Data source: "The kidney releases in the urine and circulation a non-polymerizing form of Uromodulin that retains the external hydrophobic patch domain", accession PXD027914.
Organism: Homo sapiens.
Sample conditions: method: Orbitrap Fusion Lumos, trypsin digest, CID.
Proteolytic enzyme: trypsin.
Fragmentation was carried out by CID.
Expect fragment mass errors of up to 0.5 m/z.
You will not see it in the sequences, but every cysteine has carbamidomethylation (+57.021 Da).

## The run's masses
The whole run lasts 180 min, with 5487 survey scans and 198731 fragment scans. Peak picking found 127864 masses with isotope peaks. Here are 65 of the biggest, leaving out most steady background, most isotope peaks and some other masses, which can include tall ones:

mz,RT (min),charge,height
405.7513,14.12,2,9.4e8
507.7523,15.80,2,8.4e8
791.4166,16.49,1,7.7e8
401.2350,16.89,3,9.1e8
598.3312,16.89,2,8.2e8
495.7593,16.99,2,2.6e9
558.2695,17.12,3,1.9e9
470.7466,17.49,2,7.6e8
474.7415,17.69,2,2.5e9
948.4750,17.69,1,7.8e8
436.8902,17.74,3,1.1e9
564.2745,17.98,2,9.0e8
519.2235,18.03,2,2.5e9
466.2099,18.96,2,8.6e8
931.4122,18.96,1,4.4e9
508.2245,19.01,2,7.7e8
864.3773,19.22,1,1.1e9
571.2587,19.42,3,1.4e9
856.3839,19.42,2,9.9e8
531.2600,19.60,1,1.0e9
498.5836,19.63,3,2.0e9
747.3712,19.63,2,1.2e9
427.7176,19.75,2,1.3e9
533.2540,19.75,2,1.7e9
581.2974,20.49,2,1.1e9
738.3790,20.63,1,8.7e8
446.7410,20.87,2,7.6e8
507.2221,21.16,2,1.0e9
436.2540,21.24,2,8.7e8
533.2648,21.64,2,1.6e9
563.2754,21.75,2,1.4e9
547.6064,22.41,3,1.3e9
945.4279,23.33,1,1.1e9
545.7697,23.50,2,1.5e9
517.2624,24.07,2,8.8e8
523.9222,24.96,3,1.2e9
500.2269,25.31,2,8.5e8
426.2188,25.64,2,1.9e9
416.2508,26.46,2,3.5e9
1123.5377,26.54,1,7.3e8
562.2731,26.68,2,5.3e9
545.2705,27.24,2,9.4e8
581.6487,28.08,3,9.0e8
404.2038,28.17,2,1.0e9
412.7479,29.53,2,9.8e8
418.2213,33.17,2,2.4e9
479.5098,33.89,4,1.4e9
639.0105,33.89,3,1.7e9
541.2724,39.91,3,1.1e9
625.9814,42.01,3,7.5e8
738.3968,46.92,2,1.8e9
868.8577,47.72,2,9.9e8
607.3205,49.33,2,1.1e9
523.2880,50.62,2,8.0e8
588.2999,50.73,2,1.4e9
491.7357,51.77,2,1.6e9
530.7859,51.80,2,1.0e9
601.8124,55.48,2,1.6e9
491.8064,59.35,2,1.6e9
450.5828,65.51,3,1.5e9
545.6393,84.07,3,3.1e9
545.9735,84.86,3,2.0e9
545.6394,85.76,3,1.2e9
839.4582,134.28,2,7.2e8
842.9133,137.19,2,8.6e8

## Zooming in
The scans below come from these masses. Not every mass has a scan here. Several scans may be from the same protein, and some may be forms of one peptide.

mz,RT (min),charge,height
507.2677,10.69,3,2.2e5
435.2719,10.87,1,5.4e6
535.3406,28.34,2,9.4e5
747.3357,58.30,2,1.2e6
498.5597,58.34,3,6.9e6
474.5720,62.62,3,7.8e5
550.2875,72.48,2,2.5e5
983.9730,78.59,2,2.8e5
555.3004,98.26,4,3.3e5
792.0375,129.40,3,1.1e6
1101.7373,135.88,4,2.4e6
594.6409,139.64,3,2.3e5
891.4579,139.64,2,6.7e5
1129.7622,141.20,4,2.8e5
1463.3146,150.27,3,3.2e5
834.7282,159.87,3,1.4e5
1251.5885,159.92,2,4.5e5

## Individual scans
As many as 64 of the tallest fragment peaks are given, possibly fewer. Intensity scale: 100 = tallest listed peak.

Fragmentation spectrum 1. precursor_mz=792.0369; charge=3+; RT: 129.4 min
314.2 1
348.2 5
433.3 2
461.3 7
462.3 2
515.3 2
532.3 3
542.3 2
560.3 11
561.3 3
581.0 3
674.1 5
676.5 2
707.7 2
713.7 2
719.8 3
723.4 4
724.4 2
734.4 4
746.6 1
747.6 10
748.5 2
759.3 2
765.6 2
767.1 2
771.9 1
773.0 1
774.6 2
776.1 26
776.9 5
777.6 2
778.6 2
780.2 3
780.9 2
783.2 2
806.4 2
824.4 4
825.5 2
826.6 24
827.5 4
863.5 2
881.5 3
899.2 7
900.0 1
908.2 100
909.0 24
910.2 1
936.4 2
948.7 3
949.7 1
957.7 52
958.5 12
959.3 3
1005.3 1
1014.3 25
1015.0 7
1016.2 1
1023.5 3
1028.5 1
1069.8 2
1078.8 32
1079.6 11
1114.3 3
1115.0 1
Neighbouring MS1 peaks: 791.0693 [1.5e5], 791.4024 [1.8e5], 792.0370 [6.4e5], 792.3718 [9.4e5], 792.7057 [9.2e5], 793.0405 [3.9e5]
Leading candidate: FAELVYTGFWHSPECEFVR [almost certain]
Source protein: Argininosuccinate synthase (ASS1, P00966)
Interpreted peaks: 936.4 is y7; 1023.5 is y8; 581.0 is y9^2; 674.1 is y10^2; 747.6 is y11^2; 776.1 is y12^2; 826.6 is y13^2; 908.2 is y14^2; 957.7 is y15^2; 1014.3 is y16^2; 1078.8 is y17^2; 1114.3 is y18^2; 348.2 is b3; 461.3 is b4; 560.3 is b5; 723.4 is b6; 824.4 is b7; 881.5 is b8; 1028.5 is b9; 806.4 is b7-H2O; 462.3 is b4 13C; 561.3 is b5 13C; 724.4 is b6 13C; 825.5 is b7 13C

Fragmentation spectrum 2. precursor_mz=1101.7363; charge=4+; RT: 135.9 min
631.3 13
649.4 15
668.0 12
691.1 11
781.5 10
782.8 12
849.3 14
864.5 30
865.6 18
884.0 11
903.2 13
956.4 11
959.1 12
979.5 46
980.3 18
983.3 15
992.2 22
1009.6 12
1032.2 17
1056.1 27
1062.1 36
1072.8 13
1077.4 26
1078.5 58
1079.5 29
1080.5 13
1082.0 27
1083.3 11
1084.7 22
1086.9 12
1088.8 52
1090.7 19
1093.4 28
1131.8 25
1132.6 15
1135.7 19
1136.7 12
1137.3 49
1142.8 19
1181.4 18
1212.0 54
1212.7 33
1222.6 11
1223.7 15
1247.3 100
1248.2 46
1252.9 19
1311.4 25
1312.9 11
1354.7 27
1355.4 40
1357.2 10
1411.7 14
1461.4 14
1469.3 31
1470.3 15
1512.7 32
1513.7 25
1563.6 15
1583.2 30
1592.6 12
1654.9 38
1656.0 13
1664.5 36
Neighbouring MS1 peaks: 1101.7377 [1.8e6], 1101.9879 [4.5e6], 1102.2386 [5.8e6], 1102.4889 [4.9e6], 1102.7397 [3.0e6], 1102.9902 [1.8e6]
Leading candidate: RYN[Deamidated]LTSQDVGSGTSN[Deamidated]NSQACAQFLEQYFHDSDLAQFM[Oxidation]R [about even]; alternatively RYN[Deamidated]LTSQDVGSGTSNN[Deamidated]SQACAQFLEQYFHDSDLAQFM[Oxidation]R [less likely]; alternatively RYN[Deamidated]LTSQDVGSGTSNNSQACAQFLEQ[Deamidated]YFHDSDLAQFM[Oxidation]R [less likely]; alternatively RYNLTSQ[Deamidated]DVGSGTSN[Deamidated]NSQACAQFLEQYFHDSDLAQFM[Oxidation]R [less likely]
Same sequence; the site is what is uncertain.
Source protein: Tripeptidyl-peptidase 1 (TPP1, O14773), if the peptide is right
Interpreted peaks (best match): 781.5 is y6; 1032.2 is y16^2; 1131.8 is y18^2; 1212.0 is y19^2; 1247.3 is y20^2; 1311.4 is y21^2; 1354.7 is y22^2; 1411.7 is y23^2; 1469.3 is y24^2; 1512.7 is y25^2; 1563.6 is y26^2; 1090.7 is y28^3; 1142.8 is y30^3; 1252.9 is y33^3; 649.4 is b5; 864.5 is b7; 979.5 is b8; 1078.5 is b9; 1135.7 is b10; 1222.6 is b11; 691.1 is b13^2; 956.4 is b18^2; 992.2 is b19^2; 1312.9 is b35^3; 1357.2 is b25-H2O^2; 865.6 is b7 13C; 980.3 is b8 13C; 1079.5 is b9 13C; 1136.7 is b10 13C

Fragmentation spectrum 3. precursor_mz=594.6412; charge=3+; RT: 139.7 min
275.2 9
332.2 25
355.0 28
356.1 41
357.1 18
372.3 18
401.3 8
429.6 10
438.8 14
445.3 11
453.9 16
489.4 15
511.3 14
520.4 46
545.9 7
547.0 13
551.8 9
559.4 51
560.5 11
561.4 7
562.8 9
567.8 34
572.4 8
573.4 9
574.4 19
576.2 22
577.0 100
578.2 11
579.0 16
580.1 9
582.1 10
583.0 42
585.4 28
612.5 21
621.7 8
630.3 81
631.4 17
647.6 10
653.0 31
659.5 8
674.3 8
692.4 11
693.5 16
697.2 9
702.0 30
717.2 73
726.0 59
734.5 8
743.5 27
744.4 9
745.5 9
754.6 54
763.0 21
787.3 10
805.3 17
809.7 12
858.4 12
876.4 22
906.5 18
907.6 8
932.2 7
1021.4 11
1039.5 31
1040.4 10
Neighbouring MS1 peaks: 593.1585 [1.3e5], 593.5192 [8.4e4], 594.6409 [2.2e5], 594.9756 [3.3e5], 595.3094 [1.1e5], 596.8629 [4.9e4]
Leading candidate: EQGYDVIAYLANIGQK [almost certain]
Source protein: Argininosuccinate synthase (ASS1, P00966)
Interpreted peaks: 275.2 is y2; 332.2 is y3; 445.3 is y4; 559.4 is y5; 630.3 is y6; 743.5 is y7; 372.3 is y7^2; 906.5 is y8; 453.9 is y8^2; 489.4 is y9^2; 545.9 is y10^2; 653.0 is y12^2; 734.5 is y13^2; 763.0 is y14^2; 692.4 is b6; 805.3 is b7; 876.4 is b8; 438.8 is b8^2; 1039.5 is b9; 520.4 is b9^2; 577.0 is b10^2; 726.0 is b13^2; 754.6 is b14^2; 576.2 is b5-NH3; 674.3 is b6-H2O; 858.4 is b8-H2O; 1021.4 is b9-H2O; 511.3 is b9-H2O^2; 567.8 is b10-H2O^2; 612.5 is b11^2 or y6-H2O; 560.5 is y5 13C; 631.4 is y6 13C; 744.4 is y7 13C; 907.6 is y8 13C; 1040.4 is b9 13C

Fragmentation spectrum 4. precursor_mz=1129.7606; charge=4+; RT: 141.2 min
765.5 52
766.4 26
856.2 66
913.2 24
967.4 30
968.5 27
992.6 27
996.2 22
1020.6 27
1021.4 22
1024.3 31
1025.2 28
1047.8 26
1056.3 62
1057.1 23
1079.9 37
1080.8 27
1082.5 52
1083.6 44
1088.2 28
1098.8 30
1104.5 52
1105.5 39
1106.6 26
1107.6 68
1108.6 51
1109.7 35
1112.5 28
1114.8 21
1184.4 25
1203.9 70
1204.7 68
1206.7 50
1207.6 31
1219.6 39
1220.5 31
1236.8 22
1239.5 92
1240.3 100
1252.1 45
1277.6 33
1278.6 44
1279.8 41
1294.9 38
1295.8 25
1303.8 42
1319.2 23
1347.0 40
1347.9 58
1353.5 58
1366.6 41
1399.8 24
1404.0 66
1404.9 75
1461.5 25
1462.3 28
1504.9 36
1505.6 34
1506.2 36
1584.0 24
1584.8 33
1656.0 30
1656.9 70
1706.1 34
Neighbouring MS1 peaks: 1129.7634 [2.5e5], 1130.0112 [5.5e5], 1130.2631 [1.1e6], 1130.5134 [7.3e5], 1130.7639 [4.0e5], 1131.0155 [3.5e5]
Leading candidate: KRYN[Deamidated]LTSQDVGSGTSN[Deamidated]NSQACAQFLEQYFHDSDLAQFMR [less likely]; alternatively KRYNLTSQDVGSGTSN[Deamidated]N[Deamidated]SQACAQFLEQYFHDSDLAQFMR [less likely]; alternatively KRYN[Deamidated]LTSQDVGSGTSNN[Deamidated]SQACAQFLEQYFHDSDLAQFMR [less likely]; alternatively KRYNLTSQ[Deamidated]DVGSGTSN[Deamidated]NSQACAQFLEQYFHDSDLAQFMR [less likely]
Same sequence; the site is what is uncertain.
Source protein: Tripeptidyl-peptidase 1 (TPP1, O14773), if the peptide is right
Interpreted peaks (best match): 765.5 is y6; 967.4 is y8; 1082.5 is y9; 1219.6 is y10; 1366.6 is y11; 1088.2 is y17^2; 1203.9 is y19^2; 1239.5 is y20^2; 1347.0 is y22^2; 1461.5 is y24^2; 1504.9 is y25^2; 1584.0 is y27^2; 1656.0 is y29^2; 1104.5 is y29^3; 992.6 is b8; 1107.6 is b9; 1206.7 is b10; 856.2 is b16^2; 913.2 is b17^2; 1020.6 is b19^2; 1056.3 is b20^2 or y27^3; 766.4 is y6 13C; 1083.6 is y9 13C; 1108.6 is b9 13C; 1207.6 is b10 13C; 1220.5 is y10 13C

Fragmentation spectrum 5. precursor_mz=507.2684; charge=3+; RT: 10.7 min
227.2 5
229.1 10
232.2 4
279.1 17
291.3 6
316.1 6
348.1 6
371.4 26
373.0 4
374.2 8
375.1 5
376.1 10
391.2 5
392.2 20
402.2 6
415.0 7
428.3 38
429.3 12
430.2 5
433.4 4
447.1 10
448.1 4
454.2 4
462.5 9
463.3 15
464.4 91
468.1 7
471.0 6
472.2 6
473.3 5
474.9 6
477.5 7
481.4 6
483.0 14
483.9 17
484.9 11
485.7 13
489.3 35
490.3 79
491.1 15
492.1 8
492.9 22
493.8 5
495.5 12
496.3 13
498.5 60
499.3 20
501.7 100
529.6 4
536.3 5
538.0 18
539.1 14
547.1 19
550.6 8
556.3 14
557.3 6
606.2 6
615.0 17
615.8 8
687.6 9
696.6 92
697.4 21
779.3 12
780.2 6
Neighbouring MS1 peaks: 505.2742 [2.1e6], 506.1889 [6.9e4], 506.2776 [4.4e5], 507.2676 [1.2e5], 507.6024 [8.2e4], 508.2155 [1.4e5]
Leading candidate: VEQAKKPSFQ[Deamidated]SGGR [less likely]
Source protein: RNA-binding motif protein, Y chromosome, family 1 member B (RBMY1B, A6NDE4) (or a close relative), if the peptide is right
Interpreted peaks: 232.2 is y2; 376.1 is y4; 483.0 is y9^2; 547.1 is y10^2; 229.1 is b2; 428.3 is b4; 556.3 is b5; 391.2 is b7^2; 429.3 is b4 13C; 557.3 is b5 13C

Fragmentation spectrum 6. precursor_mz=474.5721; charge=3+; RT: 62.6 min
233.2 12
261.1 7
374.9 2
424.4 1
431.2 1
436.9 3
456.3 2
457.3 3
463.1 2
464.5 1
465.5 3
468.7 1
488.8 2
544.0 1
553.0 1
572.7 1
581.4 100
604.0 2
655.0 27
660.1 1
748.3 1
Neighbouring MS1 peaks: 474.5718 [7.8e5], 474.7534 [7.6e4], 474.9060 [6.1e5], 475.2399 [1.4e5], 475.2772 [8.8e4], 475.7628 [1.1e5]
Leading candidate: LFGQEVYCHLR [almost certain]
Source protein: Cytosolic 10-formyltetrahydrofolate dehydrogenase (ALDH1L1, O75891)
Interpreted peaks: 581.4 is y9^2; 655.0 is y10^2; 436.9 is y10^3; 261.1 is b2; 233.2 is a2

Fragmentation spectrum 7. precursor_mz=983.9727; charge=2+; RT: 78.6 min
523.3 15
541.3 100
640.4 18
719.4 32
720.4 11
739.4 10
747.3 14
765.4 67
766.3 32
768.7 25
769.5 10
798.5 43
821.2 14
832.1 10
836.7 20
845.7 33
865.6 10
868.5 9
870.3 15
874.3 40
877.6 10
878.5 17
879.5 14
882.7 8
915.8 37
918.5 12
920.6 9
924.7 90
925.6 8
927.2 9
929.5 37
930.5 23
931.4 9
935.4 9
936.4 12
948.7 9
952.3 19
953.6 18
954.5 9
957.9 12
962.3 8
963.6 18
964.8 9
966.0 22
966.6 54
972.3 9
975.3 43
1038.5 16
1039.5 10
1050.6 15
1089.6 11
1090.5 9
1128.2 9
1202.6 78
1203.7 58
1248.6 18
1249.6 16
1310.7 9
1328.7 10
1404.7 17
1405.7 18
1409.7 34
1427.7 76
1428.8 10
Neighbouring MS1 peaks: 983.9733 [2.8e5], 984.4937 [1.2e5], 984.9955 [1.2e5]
Leading candidate: YGQTIRPICLPCTEGTT [almost certain]
Source protein: Complement factor B (CFB, P00751)
Interpreted peaks: 765.4 is y7; 878.5 is y8; 1038.5 is y9; 1248.6 is y11; 1404.7 is y12; 719.4 is b6; 929.5 is b8; 1089.6 is b9; 1202.6 is b10; 845.7 is b14^2; 924.7 is b16^2; 747.3 is y7-H2O; 798.5 is b7-H2O; 874.3 is y15^2 or b15^2; 975.3 is precursor-H2O^2; 720.4 is b6 13C; 766.3 is y7 13C; 930.5 is b8 13C; 1039.5 is y9 13C; 1090.5 is b9 13C; 1203.7 is b10 13C; 1249.6 is y11 13C; 1405.7 is y12 13C

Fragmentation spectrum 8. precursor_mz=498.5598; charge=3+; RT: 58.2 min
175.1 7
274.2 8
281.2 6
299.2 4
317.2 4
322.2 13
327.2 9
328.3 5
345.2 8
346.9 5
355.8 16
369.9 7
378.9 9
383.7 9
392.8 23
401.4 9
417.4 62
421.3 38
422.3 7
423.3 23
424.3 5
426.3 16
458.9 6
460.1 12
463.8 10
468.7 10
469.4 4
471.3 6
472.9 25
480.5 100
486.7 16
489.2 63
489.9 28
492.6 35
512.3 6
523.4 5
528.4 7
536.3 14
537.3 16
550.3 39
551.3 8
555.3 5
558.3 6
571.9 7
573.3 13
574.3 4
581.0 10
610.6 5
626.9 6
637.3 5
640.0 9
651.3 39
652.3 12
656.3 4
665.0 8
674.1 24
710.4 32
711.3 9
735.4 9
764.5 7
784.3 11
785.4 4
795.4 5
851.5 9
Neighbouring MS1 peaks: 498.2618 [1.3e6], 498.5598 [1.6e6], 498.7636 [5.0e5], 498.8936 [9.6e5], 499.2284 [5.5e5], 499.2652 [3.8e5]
Leading candidate: FWHSPECEFVR [almost certain]
Source protein: Argininosuccinate synthase (ASS1, P00966)
Interpreted peaks: 175.1 is y1; 274.2 is y2; 421.3 is y3; 550.3 is y4; 710.4 is y5; 355.8 is y5^2; 468.7 is y7^2; 512.3 is y8^2; 581.0 is y9^2; 674.1 is y10^2; 471.3 is b3; 558.3 is b4; 784.3 is b6; 392.8 is b6^2; 472.9 is b7^2; 537.3 is b8^2; 665.0 is y10-H2O^2; 637.3 is b5-H2O; 383.7 is b6-H2O^2; 463.8 is b7-H2O^2; 651.3 is b10-H2O^2; 492.6 is precursor-H2O^3; 422.3 is y3 13C; 551.3 is y4 13C; 711.3 is y5 13C; 785.4 is b6 13C

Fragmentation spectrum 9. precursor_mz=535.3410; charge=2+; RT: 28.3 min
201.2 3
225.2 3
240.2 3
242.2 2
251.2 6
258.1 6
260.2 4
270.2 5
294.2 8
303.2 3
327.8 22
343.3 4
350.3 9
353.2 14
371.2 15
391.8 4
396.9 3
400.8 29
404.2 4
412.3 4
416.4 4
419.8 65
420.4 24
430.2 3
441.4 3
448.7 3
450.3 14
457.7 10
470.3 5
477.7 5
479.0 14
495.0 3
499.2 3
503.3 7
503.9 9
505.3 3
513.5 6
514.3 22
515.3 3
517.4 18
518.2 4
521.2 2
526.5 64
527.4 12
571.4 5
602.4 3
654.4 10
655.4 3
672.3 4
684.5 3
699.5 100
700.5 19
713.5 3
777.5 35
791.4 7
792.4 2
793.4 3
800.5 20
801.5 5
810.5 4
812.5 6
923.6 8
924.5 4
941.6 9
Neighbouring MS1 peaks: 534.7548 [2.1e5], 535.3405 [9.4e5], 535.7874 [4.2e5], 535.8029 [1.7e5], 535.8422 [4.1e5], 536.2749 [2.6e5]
Leading candidate: LGVTPSVIRK [almost certain]
Source protein: Tripeptidyl-peptidase 1 (TPP1, O14773)
Interpreted peaks: 303.2 is y2; 416.4 is y3; 602.4 is y5; 699.5 is y6; 350.3 is y6^2; 800.5 is y7; 400.8 is y7^2; 479.0 is y9^2; 270.2 is b3; 371.2 is b4; 654.4 is b7; 923.6 is b9; 353.2 is b4-H2O; 242.2 is a3; 343.3 is a4; 450.3 is y8^2 or b5-H2O; 526.5 is precursor-H2O^2; 655.4 is b7 13C; 700.5 is y6 13C; 801.5 is y7 13C; 924.5 is b9 13C

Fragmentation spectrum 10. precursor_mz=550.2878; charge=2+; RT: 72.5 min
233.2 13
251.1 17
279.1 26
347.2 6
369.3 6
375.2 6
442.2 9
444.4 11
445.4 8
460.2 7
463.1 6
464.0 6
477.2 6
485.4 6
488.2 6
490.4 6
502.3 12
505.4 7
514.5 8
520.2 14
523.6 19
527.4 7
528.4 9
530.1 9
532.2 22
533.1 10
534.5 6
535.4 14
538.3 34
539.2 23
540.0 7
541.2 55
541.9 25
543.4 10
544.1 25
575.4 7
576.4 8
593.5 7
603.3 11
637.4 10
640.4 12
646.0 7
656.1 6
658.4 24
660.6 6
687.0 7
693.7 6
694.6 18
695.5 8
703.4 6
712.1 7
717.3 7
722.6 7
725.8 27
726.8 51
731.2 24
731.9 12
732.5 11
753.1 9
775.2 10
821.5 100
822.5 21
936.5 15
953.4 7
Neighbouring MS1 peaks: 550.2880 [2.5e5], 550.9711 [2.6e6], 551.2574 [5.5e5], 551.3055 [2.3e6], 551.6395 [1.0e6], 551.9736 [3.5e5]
Leading candidate: YDYDVALIK [almost certain]
Source protein: Complement factor B (CFB, P00751)
Interpreted peaks: 444.4 is y4; 543.4 is y5; 658.4 is y6; 821.5 is y7; 936.5 is y8; 279.1 is b2; 442.2 is b3; 656.1 is b5; 953.4 is b8; 640.4 is y6-H2O; 251.1 is a2; 541.2 is precursor-H2O^2

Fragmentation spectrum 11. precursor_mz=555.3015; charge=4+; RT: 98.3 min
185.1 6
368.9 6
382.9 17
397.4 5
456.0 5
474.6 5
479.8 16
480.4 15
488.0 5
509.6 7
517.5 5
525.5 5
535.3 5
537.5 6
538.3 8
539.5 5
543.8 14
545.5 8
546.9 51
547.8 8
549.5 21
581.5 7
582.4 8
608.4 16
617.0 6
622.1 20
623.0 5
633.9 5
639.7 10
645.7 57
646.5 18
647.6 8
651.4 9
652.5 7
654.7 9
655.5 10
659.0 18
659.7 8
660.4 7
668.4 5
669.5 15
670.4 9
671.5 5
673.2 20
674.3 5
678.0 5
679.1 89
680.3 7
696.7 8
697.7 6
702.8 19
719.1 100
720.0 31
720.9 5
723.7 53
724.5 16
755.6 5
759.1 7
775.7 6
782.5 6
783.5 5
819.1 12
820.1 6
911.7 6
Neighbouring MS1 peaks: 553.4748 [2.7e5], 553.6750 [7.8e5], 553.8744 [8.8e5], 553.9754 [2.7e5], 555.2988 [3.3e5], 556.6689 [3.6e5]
Leading candidate: IAVIGQSLFGQEVYCHLRK [almost certain]
Source protein: Cytosolic 10-formyltetrahydrofolate dehydrogenase (ALDH1L1, O75891)
Interpreted peaks: 617.0 is y9^2; 719.1 is y11^2; 479.8 is y11^3; 819.1 is y13^2; 679.1 is y17^3; 185.1 is b2; 397.4 is b4; 582.4 is b6; 669.5 is b7; 782.5 is b8; 535.3 is y4-H2O; 651.4 is b7-H2O; 645.7 is y10^2 or y16^3

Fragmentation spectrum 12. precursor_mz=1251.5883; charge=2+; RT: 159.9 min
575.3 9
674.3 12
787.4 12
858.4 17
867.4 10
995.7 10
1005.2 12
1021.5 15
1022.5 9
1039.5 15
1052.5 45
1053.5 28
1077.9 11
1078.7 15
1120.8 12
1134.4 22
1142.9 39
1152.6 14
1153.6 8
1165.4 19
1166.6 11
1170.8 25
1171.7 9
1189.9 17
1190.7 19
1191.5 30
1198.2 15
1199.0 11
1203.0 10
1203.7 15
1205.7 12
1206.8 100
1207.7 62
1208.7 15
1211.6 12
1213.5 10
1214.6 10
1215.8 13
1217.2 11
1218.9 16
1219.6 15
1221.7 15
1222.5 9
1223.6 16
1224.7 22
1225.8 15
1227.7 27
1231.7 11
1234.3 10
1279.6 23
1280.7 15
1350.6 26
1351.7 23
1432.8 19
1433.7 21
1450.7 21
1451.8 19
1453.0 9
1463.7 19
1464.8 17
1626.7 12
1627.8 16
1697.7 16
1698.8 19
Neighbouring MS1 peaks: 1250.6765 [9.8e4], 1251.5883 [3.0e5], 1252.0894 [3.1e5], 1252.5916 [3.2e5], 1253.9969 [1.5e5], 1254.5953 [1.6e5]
Compared with scan 3, this peptide measures about 720.26 Da heavier. The peaks in common include scan 3's b9. Moved by the same mass: scan 3's y3 to 1052.5 (y9 here), y4 to 1165.4 (y10 here), y5 to 1279.6 (y11 here), y6 to 1350.6 (y12 here), y7 to 1463.7 (y13 here).
Leading candidate: EQGYDVIAYLANIGQKEDFEEA [almost certain]
Source protein: Argininosuccinate synthase (ASS1, P00966)
Interpreted peaks: 867.4 is y7; 1052.5 is y9; 1165.4 is y10; 1279.6 is y11; 1350.6 is y12; 1463.7 is y13; 1626.7 is y14; 1697.7 is y15; 1039.5 is b9; 1152.6 is b10; 1223.6 is b11; 1450.7 is b13; 1142.9 is b20^2; 575.3 is b5-H2O; 674.3 is b6-H2O; 787.4 is b7-H2O; 858.4 is b8-H2O; 1021.5 is b9-H2O; 1205.7 is b11-H2O; 1432.8 is b13-H2O; 1433.7 is b13-NH3; 1053.5 is y9 13C; 1153.6 is b10 13C; 1166.6 is y10 13C; 1280.7 is y11 13C; 1351.7 is y12 13C; 1451.8 is b13 13C; 1464.8 is y13 13C; 1698.8 is y15 13C

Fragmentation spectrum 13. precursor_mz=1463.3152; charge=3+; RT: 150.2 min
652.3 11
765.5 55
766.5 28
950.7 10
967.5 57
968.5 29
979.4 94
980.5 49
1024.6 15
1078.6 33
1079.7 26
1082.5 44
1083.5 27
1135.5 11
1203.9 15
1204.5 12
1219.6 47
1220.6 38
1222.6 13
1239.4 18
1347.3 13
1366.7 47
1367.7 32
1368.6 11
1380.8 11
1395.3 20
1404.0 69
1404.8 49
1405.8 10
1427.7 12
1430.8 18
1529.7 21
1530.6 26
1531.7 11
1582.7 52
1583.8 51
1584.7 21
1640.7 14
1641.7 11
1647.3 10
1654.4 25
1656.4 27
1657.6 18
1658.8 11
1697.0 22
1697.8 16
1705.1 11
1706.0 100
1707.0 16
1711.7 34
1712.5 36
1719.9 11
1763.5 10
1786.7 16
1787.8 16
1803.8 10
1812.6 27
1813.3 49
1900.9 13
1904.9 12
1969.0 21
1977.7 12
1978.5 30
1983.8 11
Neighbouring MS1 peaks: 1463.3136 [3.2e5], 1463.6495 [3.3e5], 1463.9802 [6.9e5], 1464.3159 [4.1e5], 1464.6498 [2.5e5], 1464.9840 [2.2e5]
Leading candidate: RYN[Deamidated]LTSQDVGSGTSNNSQACAQFLEQ[Deamidated]YFHDSDLAQFMR [less likely]; alternatively RYNLTSQ[Deamidated]DVGSGTSNNSQACAQFLEQ[Deamidated]YFHDSDLAQFMR [less likely]; alternatively RYN[Deamidated]LTSQDVGSGTSN[Deamidated]NSQACAQFLEQYFHDSDLAQFMR [less likely]; alternatively RYN[Deamidated]LTSQDVGSGTSNNSQACAQ[Deamidated]FLEQYFHDSDLAQFMR [less likely]
Same sequence; the site is what is uncertain.
Source protein: Tripeptidyl-peptidase 1 (TPP1, O14773), if the peptide is right
Interpreted peaks (best match): 652.3 is y5; 765.5 is y6; 967.5 is y8; 1082.5 is y9; 1219.6 is y10; 1366.7 is y11; 1529.7 is y12; 1787.8 is y14; 1900.9 is y15; 1024.6 is y16^2; 1239.4 is y20^2; 1347.3 is y22^2; 1404.0 is y23^2; 1977.7 is y35^2; 979.4 is b8; 1078.6 is b9; 1135.5 is b10; 1222.6 is b11; 1380.8 is b13; 1711.7 is b30^2; 1812.6 is b32^2; 1640.7 is y13-H2O; 1395.3 is y23-H2O^2; 1204.5 is y19^2 or b11-H2O; 766.5 is y6 13C; 968.5 is y8 13C; 980.5 is b8 13C; 1079.7 is b9 13C; 1083.5 is y9 13C; 1220.6 is y10 13C; 1367.7 is y11 13C; 1641.7 is y13-H2O 13C

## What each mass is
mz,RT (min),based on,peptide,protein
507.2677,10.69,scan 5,VEQAKKPSFQ[Deamidated]SGGR (only a guess),"RBMY1B (or a close relative), if the peptide is right"
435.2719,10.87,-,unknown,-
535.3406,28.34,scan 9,LGVTPSVIRK,TPP1
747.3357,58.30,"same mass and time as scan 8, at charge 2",FWHSPECEFVR,ASS1
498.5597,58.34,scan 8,FWHSPECEFVR,ASS1
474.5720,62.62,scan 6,LFGQEVYCHLR,ALDH1L1
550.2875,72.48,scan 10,YDYDVALIK,CFB
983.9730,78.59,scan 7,YGQTIRPICLPCTEGTT,CFB
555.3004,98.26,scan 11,IAVIGQSLFGQEVYCHLRK,ALDH1L1
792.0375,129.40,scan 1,FAELVYTGFWHSPECEFVR,ASS1
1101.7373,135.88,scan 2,RYN[Deamidated]LTSQDVGSGTSN[Deamidated]NSQACAQFLEQYFHDSDLAQFM[Oxidation]R (only a guess),"TPP1, if the peptide is right"
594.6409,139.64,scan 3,EQGYDVIAYLANIGQK,ASS1
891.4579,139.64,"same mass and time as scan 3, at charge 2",EQGYDVIAYLANIGQK,ASS1
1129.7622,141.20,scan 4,KRYN[Deamidated]LTSQDVGSGTSN[Deamidated]NSQACAQFLEQYFHDSDLAQFMR (only a guess),"TPP1, if the peptide is right"
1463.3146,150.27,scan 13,RYN[Deamidated]LTSQDVGSGTSNNSQACAQFLEQ[Deamidated]YFHDSDLAQFMR (only a guess),"TPP1, if the peptide is right"
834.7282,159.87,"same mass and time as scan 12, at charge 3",EQGYDVIAYLANIGQKEDFEEA,ASS1
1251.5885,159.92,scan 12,EQGYDVIAYLANIGQKEDFEEA,ASS1

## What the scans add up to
- Scans 1, 3, 8 and 12: 4 peptides of Argininosuccinate synthase (ASS1, P00966). These scans cover residues 26-47 and 317-335 of its 412 residues.
- Scans 6 and 11: 2 peptides of Cytosolic 10-formyltetrahydrofolate dehydrogenase (ALDH1L1, O75891). These scans cover residues 3-21 of its 902 residues.
- Scans 7 and 10: 2 peptides of Complement factor B (CFB, P00751). These scans cover residues 573-581 and 588-604 of its 764 residues.